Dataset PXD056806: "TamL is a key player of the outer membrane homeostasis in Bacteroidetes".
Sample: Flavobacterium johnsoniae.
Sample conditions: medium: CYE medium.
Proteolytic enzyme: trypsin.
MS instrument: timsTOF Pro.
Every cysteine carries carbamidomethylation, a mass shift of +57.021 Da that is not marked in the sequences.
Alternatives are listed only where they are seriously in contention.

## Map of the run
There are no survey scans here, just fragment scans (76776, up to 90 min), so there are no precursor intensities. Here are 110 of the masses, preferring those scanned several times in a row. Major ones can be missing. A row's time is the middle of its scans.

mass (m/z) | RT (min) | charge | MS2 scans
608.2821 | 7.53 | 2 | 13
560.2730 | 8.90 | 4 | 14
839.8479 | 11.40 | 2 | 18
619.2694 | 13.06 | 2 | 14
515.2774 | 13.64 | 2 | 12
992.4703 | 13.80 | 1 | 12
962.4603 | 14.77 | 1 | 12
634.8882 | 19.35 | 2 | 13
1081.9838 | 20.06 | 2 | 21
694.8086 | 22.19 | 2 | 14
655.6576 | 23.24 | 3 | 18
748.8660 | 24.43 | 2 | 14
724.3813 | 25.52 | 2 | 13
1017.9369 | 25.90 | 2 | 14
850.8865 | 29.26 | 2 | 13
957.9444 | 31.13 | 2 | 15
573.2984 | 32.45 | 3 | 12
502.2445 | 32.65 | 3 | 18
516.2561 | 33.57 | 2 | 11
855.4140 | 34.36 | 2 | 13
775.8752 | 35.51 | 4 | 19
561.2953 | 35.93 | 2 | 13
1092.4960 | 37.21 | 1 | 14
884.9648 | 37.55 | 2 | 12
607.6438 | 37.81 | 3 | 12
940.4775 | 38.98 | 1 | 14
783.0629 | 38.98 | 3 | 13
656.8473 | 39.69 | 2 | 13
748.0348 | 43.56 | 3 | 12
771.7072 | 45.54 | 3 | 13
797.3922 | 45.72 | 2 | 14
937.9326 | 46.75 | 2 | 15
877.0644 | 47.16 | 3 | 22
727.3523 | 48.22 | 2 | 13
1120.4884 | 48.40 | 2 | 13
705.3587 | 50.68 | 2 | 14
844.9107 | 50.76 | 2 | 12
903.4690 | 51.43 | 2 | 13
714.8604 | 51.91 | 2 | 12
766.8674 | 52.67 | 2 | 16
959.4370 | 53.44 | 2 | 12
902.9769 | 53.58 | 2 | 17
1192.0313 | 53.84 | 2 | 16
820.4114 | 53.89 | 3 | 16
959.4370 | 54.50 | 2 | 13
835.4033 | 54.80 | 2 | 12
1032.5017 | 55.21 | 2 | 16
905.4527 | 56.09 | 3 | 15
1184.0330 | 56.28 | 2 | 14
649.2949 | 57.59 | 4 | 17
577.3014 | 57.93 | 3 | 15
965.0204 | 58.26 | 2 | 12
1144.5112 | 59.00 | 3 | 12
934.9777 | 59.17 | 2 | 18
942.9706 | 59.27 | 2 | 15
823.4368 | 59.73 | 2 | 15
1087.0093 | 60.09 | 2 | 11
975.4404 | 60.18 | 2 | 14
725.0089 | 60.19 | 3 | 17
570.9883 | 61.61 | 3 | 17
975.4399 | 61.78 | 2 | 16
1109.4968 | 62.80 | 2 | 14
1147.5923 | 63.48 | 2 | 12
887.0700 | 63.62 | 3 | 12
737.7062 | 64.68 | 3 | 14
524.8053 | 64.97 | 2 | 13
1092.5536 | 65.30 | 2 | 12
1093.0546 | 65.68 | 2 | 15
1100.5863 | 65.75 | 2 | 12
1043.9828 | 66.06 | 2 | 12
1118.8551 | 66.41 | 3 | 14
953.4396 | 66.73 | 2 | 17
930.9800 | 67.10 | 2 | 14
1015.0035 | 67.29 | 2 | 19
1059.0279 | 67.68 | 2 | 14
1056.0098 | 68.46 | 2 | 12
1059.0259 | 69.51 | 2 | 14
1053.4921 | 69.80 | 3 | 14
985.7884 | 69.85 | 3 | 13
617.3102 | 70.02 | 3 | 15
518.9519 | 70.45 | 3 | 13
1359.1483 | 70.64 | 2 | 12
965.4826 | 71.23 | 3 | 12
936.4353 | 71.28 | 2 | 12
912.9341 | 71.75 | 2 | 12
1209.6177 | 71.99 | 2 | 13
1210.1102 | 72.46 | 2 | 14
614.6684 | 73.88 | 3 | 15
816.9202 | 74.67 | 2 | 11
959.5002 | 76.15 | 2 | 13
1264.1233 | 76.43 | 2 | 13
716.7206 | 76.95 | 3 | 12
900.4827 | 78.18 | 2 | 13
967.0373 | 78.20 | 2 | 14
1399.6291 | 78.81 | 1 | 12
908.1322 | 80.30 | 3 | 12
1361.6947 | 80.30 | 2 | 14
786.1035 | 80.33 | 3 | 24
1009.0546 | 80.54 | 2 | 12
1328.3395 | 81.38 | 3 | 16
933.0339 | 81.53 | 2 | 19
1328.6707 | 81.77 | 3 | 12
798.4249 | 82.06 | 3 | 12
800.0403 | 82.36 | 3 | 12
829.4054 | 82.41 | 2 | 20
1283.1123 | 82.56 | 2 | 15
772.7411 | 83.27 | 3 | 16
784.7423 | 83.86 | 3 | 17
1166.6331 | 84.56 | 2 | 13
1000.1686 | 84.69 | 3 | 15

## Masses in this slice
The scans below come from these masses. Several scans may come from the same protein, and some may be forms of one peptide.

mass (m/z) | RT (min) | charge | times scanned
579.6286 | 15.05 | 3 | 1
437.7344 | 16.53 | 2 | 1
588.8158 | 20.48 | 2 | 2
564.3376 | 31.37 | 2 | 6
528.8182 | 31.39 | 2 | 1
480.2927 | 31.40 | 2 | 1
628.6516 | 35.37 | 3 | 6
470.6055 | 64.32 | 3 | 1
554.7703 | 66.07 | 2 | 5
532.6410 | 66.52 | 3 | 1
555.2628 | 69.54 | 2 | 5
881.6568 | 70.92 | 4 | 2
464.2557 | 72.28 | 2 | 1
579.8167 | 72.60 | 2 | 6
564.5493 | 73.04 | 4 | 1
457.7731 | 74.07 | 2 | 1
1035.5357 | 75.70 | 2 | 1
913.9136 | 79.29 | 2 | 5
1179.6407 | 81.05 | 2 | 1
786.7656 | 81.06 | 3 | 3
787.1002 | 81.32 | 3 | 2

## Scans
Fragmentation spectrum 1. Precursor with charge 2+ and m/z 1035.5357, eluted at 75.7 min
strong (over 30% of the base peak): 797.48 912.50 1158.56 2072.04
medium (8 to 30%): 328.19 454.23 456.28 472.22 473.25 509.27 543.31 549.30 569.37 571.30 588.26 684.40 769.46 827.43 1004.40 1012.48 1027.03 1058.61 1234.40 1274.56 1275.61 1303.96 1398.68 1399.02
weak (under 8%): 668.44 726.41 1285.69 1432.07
Top candidate: VEKDVILDPYLGMFSTSR
Chance of being right: 90%
Marked peaks:
internal DVI: 328.19
b4-H2O: 454.23
b5: 571.30
b6: 684.40
b7: 797.48
b8: 912.50
parent-NH3(2+): 1027.03
y10: 1158.56
b11: 1285.69

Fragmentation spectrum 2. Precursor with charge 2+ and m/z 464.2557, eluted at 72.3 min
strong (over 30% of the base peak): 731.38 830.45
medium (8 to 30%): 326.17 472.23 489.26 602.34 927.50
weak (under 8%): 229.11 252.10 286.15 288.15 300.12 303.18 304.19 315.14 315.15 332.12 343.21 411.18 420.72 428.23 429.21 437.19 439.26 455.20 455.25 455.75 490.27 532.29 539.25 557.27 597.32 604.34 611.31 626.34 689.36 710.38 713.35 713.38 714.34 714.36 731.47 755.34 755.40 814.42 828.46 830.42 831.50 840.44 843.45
Top candidate: PVEIWQR
Chance of being right: 99%
Marked peaks:
y2-NH3: 286.15
y2: 303.18
b3: 326.17
internal IWQ: 428.23
internal EIW: 429.21
b4: 439.26
parent-H2O(2+): 455.25
parent-NH3(2+): 455.75
y3-NH3: 472.23
y3: 489.26
internal EIWQ: 557.27
y4: 602.34
y5-H2O: 713.38
y5-NH3: 714.36
y5: 731.38
y6: 830.45
parent: 927.50

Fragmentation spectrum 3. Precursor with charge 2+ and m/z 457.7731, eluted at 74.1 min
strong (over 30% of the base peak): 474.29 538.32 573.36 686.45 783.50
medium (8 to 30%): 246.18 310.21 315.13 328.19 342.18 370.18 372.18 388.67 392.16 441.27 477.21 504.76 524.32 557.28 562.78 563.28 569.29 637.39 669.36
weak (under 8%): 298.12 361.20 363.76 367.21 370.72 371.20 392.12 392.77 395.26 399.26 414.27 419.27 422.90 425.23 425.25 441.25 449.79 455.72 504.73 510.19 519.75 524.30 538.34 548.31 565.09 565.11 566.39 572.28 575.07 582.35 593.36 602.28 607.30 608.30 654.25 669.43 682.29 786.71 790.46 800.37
Top candidate: MPIVLDVK
Chance of being right: 99%
Marked peaks:
y2: 246.18
internal VLD: 328.19
b3: 342.18
y3: 361.20
b4: 441.25
internal IVLD: 441.27
y4: 474.29
internal PIVLD: 538.32
y5: 573.36
b6: 669.36
y6: 686.45
y7: 783.50

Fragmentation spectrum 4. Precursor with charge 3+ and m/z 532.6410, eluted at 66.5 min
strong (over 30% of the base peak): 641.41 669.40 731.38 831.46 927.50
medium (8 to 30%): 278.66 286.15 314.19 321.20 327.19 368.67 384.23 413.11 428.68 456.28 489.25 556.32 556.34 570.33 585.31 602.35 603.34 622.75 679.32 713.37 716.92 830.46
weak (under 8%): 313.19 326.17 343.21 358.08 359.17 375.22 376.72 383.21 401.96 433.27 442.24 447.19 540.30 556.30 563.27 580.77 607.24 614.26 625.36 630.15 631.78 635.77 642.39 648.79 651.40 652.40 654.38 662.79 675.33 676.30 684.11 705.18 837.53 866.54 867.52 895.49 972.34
Compared with scan 2, this peptide measures about 668.40 Da heavier. Shared peaks include that scan's y3, y4, y5 and y6.
Top candidate: VSRVNLPVEIWQR
Chance of being right: 99%
Marked peaks:
b5(2+): 278.66
y2-NH3: 286.15
b3: 343.21
b7-NH3(2+): 375.22
b8(2+): 433.27
y3: 489.25
b5: 556.32
y4-NH3: 585.31
y4: 602.35
a6: 641.41
b6-H2O: 651.40
b6: 669.40
y5-H2O: 713.37
y5: 731.38
y6: 830.46
y7: 927.50

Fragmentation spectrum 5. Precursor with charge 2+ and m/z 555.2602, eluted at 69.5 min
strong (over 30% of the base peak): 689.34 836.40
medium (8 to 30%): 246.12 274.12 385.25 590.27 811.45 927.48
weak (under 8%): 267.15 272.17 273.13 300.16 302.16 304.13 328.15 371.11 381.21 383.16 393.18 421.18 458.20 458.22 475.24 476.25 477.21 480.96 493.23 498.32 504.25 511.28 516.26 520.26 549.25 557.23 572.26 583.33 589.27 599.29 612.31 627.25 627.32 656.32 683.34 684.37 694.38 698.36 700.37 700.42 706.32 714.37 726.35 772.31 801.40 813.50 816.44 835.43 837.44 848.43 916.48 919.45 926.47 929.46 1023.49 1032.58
Top candidate: SWFVN[Deamidated]NWR
Chance of being right: 95%
Marked peaks:
a2: 246.12
b2: 274.12
b3: 421.18
y3-NH3: 458.22
y3: 475.24
b4: 520.26
y4-H2O: 572.26
y4: 590.27
y5: 689.34
y6: 836.40

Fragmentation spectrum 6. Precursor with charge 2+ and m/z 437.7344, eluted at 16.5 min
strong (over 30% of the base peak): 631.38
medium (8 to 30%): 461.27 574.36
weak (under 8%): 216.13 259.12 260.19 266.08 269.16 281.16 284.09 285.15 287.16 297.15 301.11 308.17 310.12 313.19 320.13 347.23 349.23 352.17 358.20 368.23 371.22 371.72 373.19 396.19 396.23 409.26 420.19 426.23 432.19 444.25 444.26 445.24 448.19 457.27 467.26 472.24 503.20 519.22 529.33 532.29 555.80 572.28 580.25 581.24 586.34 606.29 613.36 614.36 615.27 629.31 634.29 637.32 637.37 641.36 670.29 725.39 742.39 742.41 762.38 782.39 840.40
Top candidate: DQGINSIK
Chance of being right: 99%
Marked peaks:
b3-NH3: 284.09
internal GIN: 285.15
y3: 347.23
y7-H2O(2+): 371.22
b4-H2O: 396.19
y4-NH3: 444.25
y4: 461.27
y5: 574.36
y6-H2O: 613.36
b6: 615.27
y6: 631.38
y7-NH3: 742.41

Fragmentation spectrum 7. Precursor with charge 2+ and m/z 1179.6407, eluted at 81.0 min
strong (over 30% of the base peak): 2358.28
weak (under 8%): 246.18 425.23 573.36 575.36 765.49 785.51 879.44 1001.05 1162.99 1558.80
Top candidate: GVIITVENFDKMPMPIVLDVK
Chance of being right: 60%
Marked peaks:
y2: 246.18
y5: 573.36
y7-H2O: 765.49
y15-H2O(2+): 879.44
parent: 2358.28

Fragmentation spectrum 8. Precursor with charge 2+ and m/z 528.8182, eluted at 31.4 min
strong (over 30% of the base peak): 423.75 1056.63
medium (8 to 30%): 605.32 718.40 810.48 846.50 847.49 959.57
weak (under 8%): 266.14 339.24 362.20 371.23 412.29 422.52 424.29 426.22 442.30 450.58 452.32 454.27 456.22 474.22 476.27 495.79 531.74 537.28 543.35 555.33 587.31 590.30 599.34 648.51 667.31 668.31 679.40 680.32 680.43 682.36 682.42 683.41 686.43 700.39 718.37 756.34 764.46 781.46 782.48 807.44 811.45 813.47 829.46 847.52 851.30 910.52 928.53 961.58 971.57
Top candidate: PLKIEVTEK
Chance of being right: 99%
Marked peaks:
b3: 339.24
y7(2+): 423.75
b4: 452.32
y4: 476.27
y5-H2O: 587.31
y5: 605.32
b6: 680.43
y6-H2O: 700.39
y6: 718.40
b7-NH3: 764.46
y7-NH3: 829.46
y7: 846.50
b8: 910.52
y8: 959.57
parent: 1056.63

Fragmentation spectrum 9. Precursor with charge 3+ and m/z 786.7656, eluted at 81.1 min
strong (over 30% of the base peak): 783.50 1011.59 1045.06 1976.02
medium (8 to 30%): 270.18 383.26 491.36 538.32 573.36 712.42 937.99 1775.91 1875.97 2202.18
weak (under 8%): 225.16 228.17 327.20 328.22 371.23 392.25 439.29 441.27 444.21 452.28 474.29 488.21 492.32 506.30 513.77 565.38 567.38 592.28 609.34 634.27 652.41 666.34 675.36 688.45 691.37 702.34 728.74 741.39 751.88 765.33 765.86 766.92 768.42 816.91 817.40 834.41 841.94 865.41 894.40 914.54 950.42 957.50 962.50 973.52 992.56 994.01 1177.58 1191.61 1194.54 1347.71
Against scan 3, the neutral mass is about 1443.74 Da heavier. The peaks in common include scan 3's y4, y5 and y7.
Top candidate: GVIITVENFDKMPMPIVLDVK
Chance of being right: 99%
Marked peaks:
y2-H2O: 228.17
b3: 270.18
internal IIT: 328.22
b4: 383.26
y7(2+): 392.25
internal IVLD: 441.27
y4: 474.29
y9(2+): 506.30
internal PIVLD: 538.32
b6-H2O: 565.38
y5: 573.36
b7: 712.42
y13(2+): 766.92
y7: 783.50
y8: 914.54
y16(2+): 937.99
b9: 973.52
y9: 1011.59
y18(2+): 1045.06
b12: 1347.71
y15: 1775.91
y17: 1976.02
y19: 2202.18

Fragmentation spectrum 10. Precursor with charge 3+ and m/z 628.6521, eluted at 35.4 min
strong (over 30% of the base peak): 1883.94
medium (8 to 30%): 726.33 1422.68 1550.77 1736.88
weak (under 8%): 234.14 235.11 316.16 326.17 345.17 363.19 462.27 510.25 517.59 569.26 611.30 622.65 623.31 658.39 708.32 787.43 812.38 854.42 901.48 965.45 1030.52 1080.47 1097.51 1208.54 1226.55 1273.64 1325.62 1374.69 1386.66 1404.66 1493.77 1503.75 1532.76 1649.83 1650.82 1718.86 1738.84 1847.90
Top candidate: FSVKPVENEKDTFESK
Chance of being right: 99%
Marked peaks:
y2: 234.14
b2: 235.11
b3-H2O: 316.16
internal PVE: 326.17
y3-H2O: 345.17
y3: 363.19
b4: 462.27
y4: 510.25
y13(3+): 517.59
internal PVENE: 569.26
y5: 611.30
parent-H2O(3+): 622.65
b6: 658.39
y6-H2O: 708.32
y6: 726.33
b7: 787.43
y7: 854.42
b8: 901.48
y8-H2O: 965.45
b9: 1030.52
y9-NH3: 1080.47
y9: 1097.51
y10-H2O: 1208.54
y10: 1226.55
b11: 1273.64
y11: 1325.62
b12: 1374.69
y12-H2O: 1404.66
y12: 1422.68
b13-H2O: 1503.75
y13-H2O: 1532.76
y13: 1550.77
y14: 1649.83
y14 isotope: 1650.82
y15-H2O: 1718.86
y15: 1736.88
parent: 1883.94

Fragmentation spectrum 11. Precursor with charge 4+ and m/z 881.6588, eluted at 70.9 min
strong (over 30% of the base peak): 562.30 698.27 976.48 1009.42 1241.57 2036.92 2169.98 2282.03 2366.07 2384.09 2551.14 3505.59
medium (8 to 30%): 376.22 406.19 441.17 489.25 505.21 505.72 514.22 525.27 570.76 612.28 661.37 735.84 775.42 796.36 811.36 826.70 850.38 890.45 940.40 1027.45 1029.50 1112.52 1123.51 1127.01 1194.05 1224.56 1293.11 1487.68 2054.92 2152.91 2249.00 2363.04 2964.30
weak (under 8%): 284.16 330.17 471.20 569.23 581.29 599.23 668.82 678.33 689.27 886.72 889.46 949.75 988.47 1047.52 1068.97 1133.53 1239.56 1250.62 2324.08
Top candidate: HNSTEEIESITLDPDHAFPDNNASNNVWTAGK
Chance of being right: 99%
Marked peaks:
internal IES: 330.17
y4: 376.22
b7(2+): 406.19
internal PDNN: 441.17
internal DHAF: 471.20
b9-H2O(2+): 505.21
b9-NH3(2+): 505.72
b9(2+): 514.22
y5: 562.30
b5: 569.23
b10(2+): 570.76
y11(2+): 581.29
b11-H2O(2+): 612.28
y6: 661.37
b12-H2O(2+): 668.82
b6: 698.27
y14-NH3(2+): 735.84
y7: 775.42
b7: 811.36
y8: 889.46
b8: 940.40
y9: 976.48
b9-H2O: 1009.42
b9: 1027.45
y10-H2O: 1029.50
y10: 1047.52
b10-NH3: 1123.51
y21-NH3(2+): 1133.53
b11-NH3: 1224.56
b11: 1241.57
y14: 1487.68
b18: 2036.92
y19: 2054.92
y20-NH3: 2152.91
y20: 2169.98
b20: 2249.00
b21: 2363.04
y22-H2O: 2366.07
y22: 2384.09

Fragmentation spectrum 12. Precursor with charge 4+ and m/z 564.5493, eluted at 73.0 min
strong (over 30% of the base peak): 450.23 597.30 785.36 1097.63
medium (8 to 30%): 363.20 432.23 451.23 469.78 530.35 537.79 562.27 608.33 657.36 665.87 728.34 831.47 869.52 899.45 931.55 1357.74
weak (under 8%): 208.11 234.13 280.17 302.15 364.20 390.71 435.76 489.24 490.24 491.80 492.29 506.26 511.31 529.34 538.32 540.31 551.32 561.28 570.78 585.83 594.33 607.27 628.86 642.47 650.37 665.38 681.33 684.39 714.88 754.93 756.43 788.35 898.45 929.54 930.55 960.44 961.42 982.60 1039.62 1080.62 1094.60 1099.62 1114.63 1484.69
Relative to scan 1, the neutral mass is about 185.11 Da heavier. Moved by the same mass: scan 1's b6 to 869.52 (b8 here), b7 to 982.60 (b9 here), b8 to 1097.63 (b10 here).
Top candidate: GKVEKDVILDPYLGMFSTSR
Chance of being right: 99%
Marked peaks:
y3: 363.20
y4-H2O: 432.23
y4: 450.23
internal LDPY: 489.24
b9(2+): 491.80
b10-H2O(2+): 540.31
internal PYLGM: 562.27
y10-H2O(2+): 570.78
y5: 597.30
b6: 657.36
y6: 728.34
b7: 756.43
y7: 785.36
b8: 869.52
y8: 898.45
b9: 982.60
b10-NH3: 1080.62
b10: 1097.63
b12: 1357.74

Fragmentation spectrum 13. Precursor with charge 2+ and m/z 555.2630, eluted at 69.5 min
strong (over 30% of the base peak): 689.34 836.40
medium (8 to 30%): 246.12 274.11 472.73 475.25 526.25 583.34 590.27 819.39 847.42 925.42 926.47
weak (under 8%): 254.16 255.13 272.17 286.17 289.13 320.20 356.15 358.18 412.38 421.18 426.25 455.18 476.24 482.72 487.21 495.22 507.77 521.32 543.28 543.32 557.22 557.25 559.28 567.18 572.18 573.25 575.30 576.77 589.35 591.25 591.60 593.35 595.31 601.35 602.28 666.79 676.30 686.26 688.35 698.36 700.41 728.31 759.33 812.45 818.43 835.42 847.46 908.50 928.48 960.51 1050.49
The same precursor as scan 5 and at about the same time. Shared peaks include that scan's b2, b3, y3, y4, y5 and y6.
Top candidate: SWFVN[Deamidated]NWR
Chance of being right: 95%
Marked peaks:
a2: 246.12
b2: 274.11
b3: 421.18
y3: 475.25
y4-NH3: 573.25
y4: 590.27
y5: 689.34
y6-NH3: 819.39
y6: 836.40

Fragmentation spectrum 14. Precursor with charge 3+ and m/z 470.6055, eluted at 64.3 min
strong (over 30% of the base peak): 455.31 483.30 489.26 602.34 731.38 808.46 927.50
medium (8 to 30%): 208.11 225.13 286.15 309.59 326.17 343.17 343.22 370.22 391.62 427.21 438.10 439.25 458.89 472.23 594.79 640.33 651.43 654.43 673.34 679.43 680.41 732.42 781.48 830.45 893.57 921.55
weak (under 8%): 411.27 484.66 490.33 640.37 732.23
Against scan 4, the neutral mass is about 186.11 Da lighter. The peaks in common include that scan's y3, y4, y5, y6 and y7. Moved by the same mass: that scan's b5 to 370.22 (b3 here), b6 to 483.30 (b4 here).
Top candidate: RVNLPVEIWQR
Chance of being right: 99%
Marked peaks:
y2-NH3: 286.15
internal PVE: 326.17
b3: 370.22
a4: 455.31
y3-NH3: 472.23
b4: 483.30
y3: 489.26
y4: 602.34
a6: 651.43
b6: 679.43
y5: 731.38
b7: 808.46
y6: 830.45
b8: 921.55
y7: 927.50

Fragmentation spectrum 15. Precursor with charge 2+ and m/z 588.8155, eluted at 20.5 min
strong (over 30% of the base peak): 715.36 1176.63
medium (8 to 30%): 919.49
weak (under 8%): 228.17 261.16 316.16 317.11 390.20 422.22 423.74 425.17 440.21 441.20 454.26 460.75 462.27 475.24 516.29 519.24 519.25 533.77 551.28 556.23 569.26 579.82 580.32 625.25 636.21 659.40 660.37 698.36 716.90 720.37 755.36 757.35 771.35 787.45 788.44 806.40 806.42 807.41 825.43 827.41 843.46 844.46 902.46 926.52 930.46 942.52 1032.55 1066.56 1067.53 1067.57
Compared with scan 10, this peptide measures about 707.32 Da lighter. Recurring here: scan 10's b4. Shifted by that mass: scan 10's y9 to 390.20 (y3 here), y10 to 519.24 (y4 here), y12 to 715.36 (y6 here), y13 to 843.46 (y7 here), y14 to 942.52 (y8 here).
Top candidate: FSVKPVENEK
Chance of being right: 99%
Marked peaks:
b3-H2O: 316.16
y3: 390.20
internal KPVE: 454.26
b4: 462.27
y4: 519.24
internal PVENE: 569.26
y6: 715.36
y7: 843.46
y8: 942.52
parent: 1176.63

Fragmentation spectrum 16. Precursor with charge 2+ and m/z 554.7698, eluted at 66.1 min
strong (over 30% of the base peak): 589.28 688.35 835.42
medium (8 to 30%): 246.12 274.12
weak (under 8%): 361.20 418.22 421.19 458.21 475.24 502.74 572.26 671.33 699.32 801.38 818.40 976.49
Relative to scan 5, this peptide measures about 0.98 Da lighter. Shared peaks include that scan's b2, b3 and y3. Shifted by that mass: scan 5's y4 to 589.28, y5 to 688.35, y6 to 835.42.
Top candidate: SWFVNNWR
Chance of being right: 99%
Marked peaks:
a2: 246.12
b2: 274.12
y2: 361.20
y6(2+): 418.22
b3: 421.19
y3-NH3: 458.21
y3: 475.24
y7-NH3(2+): 502.74
y4-NH3: 572.26
y4: 589.28
y5-NH3: 671.33
y5: 688.35
y6-NH3: 818.40
y6: 835.42

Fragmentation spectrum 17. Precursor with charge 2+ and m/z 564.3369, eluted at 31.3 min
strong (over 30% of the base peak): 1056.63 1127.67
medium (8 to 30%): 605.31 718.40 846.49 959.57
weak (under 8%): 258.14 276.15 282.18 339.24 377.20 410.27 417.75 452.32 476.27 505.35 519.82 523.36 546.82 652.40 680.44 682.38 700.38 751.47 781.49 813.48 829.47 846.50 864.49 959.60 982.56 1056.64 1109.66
Relative to scan 8, the neutral mass is about 71.04 Da heavier. The peaks in common include scan 8's y4, y5, y6, y7 and y8. Moved by the same mass: scan 8's b3 to 410.27 (b4 here), b4 to 523.36 (b5 here), b6 to 751.47 (b7 here).
Top candidate: APLKIEVTEK
Chance of being right: 99%
Marked peaks:
y2-H2O: 258.14
y2: 276.15
b3: 282.18
internal PLK: 339.24
y3: 377.20
b4: 410.27
b8-H2O(2+): 417.75
internal PLKI: 452.32
y4: 476.27
b5-H2O: 505.35
y9-H2O(2+): 519.82
b5: 523.36
y5: 605.31
b6: 652.40
y6-H2O: 700.38
y6: 718.40
b7: 751.47
y7-NH3: 829.47
y7: 846.49
y8: 959.57
y9: 1056.63
parent: 1127.67

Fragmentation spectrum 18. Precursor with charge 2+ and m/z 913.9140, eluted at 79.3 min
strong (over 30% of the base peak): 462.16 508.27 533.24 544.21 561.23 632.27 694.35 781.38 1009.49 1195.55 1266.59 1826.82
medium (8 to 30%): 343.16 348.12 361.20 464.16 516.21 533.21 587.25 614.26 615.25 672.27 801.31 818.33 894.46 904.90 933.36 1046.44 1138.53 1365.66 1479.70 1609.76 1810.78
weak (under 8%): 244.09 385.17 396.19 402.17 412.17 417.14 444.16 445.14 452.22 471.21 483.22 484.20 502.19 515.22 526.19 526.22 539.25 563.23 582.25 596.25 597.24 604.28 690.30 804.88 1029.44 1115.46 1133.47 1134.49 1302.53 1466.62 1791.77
Top candidate: SMENVAGEDLSWFWR
Chance of being right: 99%
Marked peaks:
internal EN: 244.09
internal ENV: 343.16
b3: 348.12
y2: 361.20
b4-H2O: 444.16
b4-NH3: 445.14
b4: 462.16
y3: 508.27
a5: 533.24
b5-NH3: 544.21
b5: 561.23
a6: 604.28
b6-H2O: 614.26
b6-NH3: 615.25
b6: 632.27
b7-NH3: 672.27
y4: 694.35
y5: 781.38
b8-NH3: 801.31
y13(2+): 804.88
b8: 818.33
y6: 894.46
parent-H2O(2+): 904.90
b9: 933.36
y7: 1009.49
b10: 1046.44
b11-H2O: 1115.46
b11: 1133.47
y8: 1138.53
y9: 1195.55
y10: 1266.59
b12-NH3: 1302.53
y11: 1365.66
b13: 1466.62
y12: 1479.70
parent: 1826.82

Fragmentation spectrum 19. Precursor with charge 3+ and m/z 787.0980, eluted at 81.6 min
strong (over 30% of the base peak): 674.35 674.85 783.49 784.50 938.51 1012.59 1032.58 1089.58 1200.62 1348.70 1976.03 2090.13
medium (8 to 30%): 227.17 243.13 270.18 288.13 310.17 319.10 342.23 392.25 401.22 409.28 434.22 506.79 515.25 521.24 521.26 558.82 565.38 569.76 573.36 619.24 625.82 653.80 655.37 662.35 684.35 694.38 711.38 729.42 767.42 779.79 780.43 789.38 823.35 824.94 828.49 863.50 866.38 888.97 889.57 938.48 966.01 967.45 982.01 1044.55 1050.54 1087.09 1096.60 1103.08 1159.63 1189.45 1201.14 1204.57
Top candidate: GVIITVEN[Deamidated]FDKMPMPIVLDVK
Chance of being right: 15%
Lower-ranked matches: GVIITVENFDKMPMPIVLDVK isolated at M+1 (prob. 10%)
The 1 Da shift has two readings: isotope or deamidation.
Marked peaks, assuming the first:
b3: 270.18
y7(2+): 392.25
b6-H2O: 565.38
y5: 573.36
b12(2+): 674.85
y7: 783.49
y15(2+): 888.97
y16(2+): 938.48
b11-NH3: 1200.62
b12: 1348.70
y18: 2090.13

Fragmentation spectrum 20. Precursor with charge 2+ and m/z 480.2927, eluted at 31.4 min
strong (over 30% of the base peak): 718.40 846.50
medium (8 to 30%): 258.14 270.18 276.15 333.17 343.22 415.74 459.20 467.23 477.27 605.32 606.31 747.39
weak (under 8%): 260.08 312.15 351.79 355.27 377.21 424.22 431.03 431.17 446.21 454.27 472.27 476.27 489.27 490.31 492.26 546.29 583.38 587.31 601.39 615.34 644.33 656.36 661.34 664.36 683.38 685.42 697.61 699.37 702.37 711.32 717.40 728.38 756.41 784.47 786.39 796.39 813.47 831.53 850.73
Relative to scan 8, the neutral mass is about 97.05 Da lighter. Recurring here: scan 8's y4, y5, y6 and y7. Moved by the same mass: scan 8's b4 to 355.27 (b3 here), b6 to 583.38 (b5 here), b8 to 813.47 (b7 here).
Top candidate: LKIEVTEK
Chance of being right: 99%
Marked peaks:
y2: 276.15
b3: 355.27
y3: 377.21
internal EVTE: 459.20
y4: 476.27
b5: 583.38
y5-H2O: 587.31
y5: 605.32
y6: 718.40
b7: 813.47
y7: 846.50

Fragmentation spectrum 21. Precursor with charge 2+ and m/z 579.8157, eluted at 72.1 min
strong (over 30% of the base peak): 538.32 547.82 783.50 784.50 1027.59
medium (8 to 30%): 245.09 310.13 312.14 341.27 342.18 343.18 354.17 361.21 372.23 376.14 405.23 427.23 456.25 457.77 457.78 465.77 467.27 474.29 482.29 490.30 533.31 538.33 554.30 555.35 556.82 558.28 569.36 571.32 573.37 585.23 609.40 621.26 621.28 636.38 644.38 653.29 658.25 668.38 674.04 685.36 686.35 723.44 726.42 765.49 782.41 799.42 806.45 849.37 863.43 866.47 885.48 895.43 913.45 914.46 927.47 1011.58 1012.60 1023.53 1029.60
Against scan 3, the neutral mass is about 244.09 Da heavier. The peaks in common include scan 3's y3, y4, y5 and y7. Moved by the same mass: scan 3's b6 to 913.45 (b8 here).
Top candidate: MPM[Oxidation]PIVLDVK
Chance of being right: 55%
Lower-ranked matches: M[Oxidation]PMPIVLDVK (prob. 45%)
The doubt is over which residue is modified.
Marked peaks, assuming the first:
b3-CH4SO: 312.14
y3: 361.21
b3: 376.14
y8(2+): 465.77
y4: 474.29
parent-CH4SO(2+): 547.82
internal PM[Oxidation]PIV: 554.30
y5-H2O: 555.35
y5: 573.37
y7-H2O: 765.49
y7: 783.50
b8-H2O: 895.43
b8: 913.45
y9: 1027.59

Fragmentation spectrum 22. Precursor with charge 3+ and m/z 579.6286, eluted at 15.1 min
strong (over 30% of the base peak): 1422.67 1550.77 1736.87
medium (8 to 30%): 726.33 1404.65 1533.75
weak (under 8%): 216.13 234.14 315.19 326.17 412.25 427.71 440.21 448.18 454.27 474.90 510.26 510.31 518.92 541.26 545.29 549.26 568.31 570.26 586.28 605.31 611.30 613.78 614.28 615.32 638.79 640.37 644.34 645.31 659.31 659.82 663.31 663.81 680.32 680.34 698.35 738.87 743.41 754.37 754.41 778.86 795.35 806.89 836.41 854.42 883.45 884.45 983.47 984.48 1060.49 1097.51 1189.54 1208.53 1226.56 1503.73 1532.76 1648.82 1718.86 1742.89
Compared with scan 10, the neutral mass is about 147.07 Da lighter. Shared peaks include scan 10's y4, y5, y6, y7, y9, y10, y12 and y13. Shifted by that mass: scan 10's b7 to 640.37 (b6 here), b8 to 754.41 (b7 here), b9 to 883.45 (b8 here).
Top candidate: SVKPVENEKDTFESK
Chance of being right: 99%
Marked peaks:
y2-H2O: 216.13
y2: 234.14
internal PVE: 326.17
b4: 412.25
y7(2+): 427.71
internal PVEN: 440.21
internal KPVE: 454.27
y12(3+): 474.90
y4: 510.26
y9(2+): 549.26
b11-H2O(2+): 605.31
y5: 611.30
y10(2+): 613.78
b6: 640.37
y11(2+): 663.31
y6: 726.33
b7: 754.41
y7-H2O: 836.41
y7: 854.42
b8: 883.45
b8 isotope: 884.45
y8: 983.47
y9: 1097.51
y10-H2O: 1208.53
y10: 1226.56
y12-H2O: 1404.65
y12: 1422.67
b13: 1503.73
y13-H2O: 1532.76
y13-NH3: 1533.75
y13: 1550.77
parent: 1736.87

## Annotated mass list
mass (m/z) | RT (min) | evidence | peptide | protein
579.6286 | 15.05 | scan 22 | SVKPVENEKDTFESK | Aminopeptidase N-like protein peptidase family M1 (A5FEB2)
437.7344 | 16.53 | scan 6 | DQGINSIK | Aminopeptidase N-like protein peptidase family M1 (A5FEB2)
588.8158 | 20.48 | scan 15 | FSVKPVENEK | Aminopeptidase N-like protein peptidase family M1 (A5FEB2)
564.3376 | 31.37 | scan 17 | APLKIEVTEK | Aminopeptidase N-like protein peptidase family M1 (A5FEB2)
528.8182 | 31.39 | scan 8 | PLKIEVTEK | Aminopeptidase N-like protein peptidase family M1 (A5FEB2)
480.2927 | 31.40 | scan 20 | LKIEVTEK | Aminopeptidase N-like protein peptidase family M1 (A5FEB2)
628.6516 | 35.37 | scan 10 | FSVKPVENEKDTFESK | Aminopeptidase N-like protein peptidase family M1 (A5FEB2)
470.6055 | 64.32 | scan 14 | RVNLPVEIWQR | Aminopeptidase N-like protein peptidase family M1 (A5FEB2)
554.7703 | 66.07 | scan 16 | SWFVNNWR | Aminopeptidase N-like protein peptidase family M1 (A5FEB2)
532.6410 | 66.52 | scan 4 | VSRVNLPVEIWQR | Aminopeptidase N-like protein peptidase family M1 (A5FEB2)
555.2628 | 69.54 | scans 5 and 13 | SWFVN[Deamidated]NWR | Aminopeptidase N-like protein peptidase family M1 (A5FEB2)
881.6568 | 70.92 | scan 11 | HNSTEEIESITLDPDHAFPDNNASNNVWTAGK | Aminopeptidase N-like protein peptidase family M1 (A5FEB2)
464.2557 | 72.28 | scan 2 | PVEIWQR | Aminopeptidase N-like protein peptidase family M1 (A5FEB2)
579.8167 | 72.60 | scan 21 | MPM[Oxidation]PIVLDVK (site uncertain) | Aminopeptidase N-like protein peptidase family M1 (A5FEB2)
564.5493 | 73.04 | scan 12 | GKVEKDVILDPYLGMFSTSR | Aminopeptidase N-like protein peptidase family M1 (A5FEB2)
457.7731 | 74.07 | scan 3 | MPIVLDVK | Aminopeptidase N-like protein peptidase family M1 (A5FEB2)
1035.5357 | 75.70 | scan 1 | VEKDVILDPYLGMFSTSR | Aminopeptidase N-like protein peptidase family M1 (A5FEB2)
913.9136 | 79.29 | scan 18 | SMENVAGEDLSWFWR | Aminopeptidase N-like protein peptidase family M1 (A5FEB2)
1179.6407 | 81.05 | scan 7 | GVIITVENFDKMPMPIVLDVK (uncertain) | Aminopeptidase N-like protein peptidase family M1 (A5FEB2), if the peptide is right
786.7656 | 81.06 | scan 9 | GVIITVENFDKMPMPIVLDVK | Aminopeptidase N-like protein peptidase family M1 (A5FEB2)
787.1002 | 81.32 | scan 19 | GVIITVEN[Deamidated]FDKMPMPIVLDVK (only a guess) | Aminopeptidase N-like protein peptidase family M1 (A5FEB2), if the peptide is right

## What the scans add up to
- Scans 1, 2, 3, 4, 5, 6, 8, 9, 10, 11, 12, 13, 14, 15, 16, 17, 18, 20, 21 and 22: 18 peptides of Aminopeptidase N-like protein peptidase family M1 (Fjoh_3437, A5FEB2). These scans cover residues 549-571, 573-580, 589-609, 615-627, 635-696 and 710-725 of its 756 residues. Scans 7 and 19 may belong here too.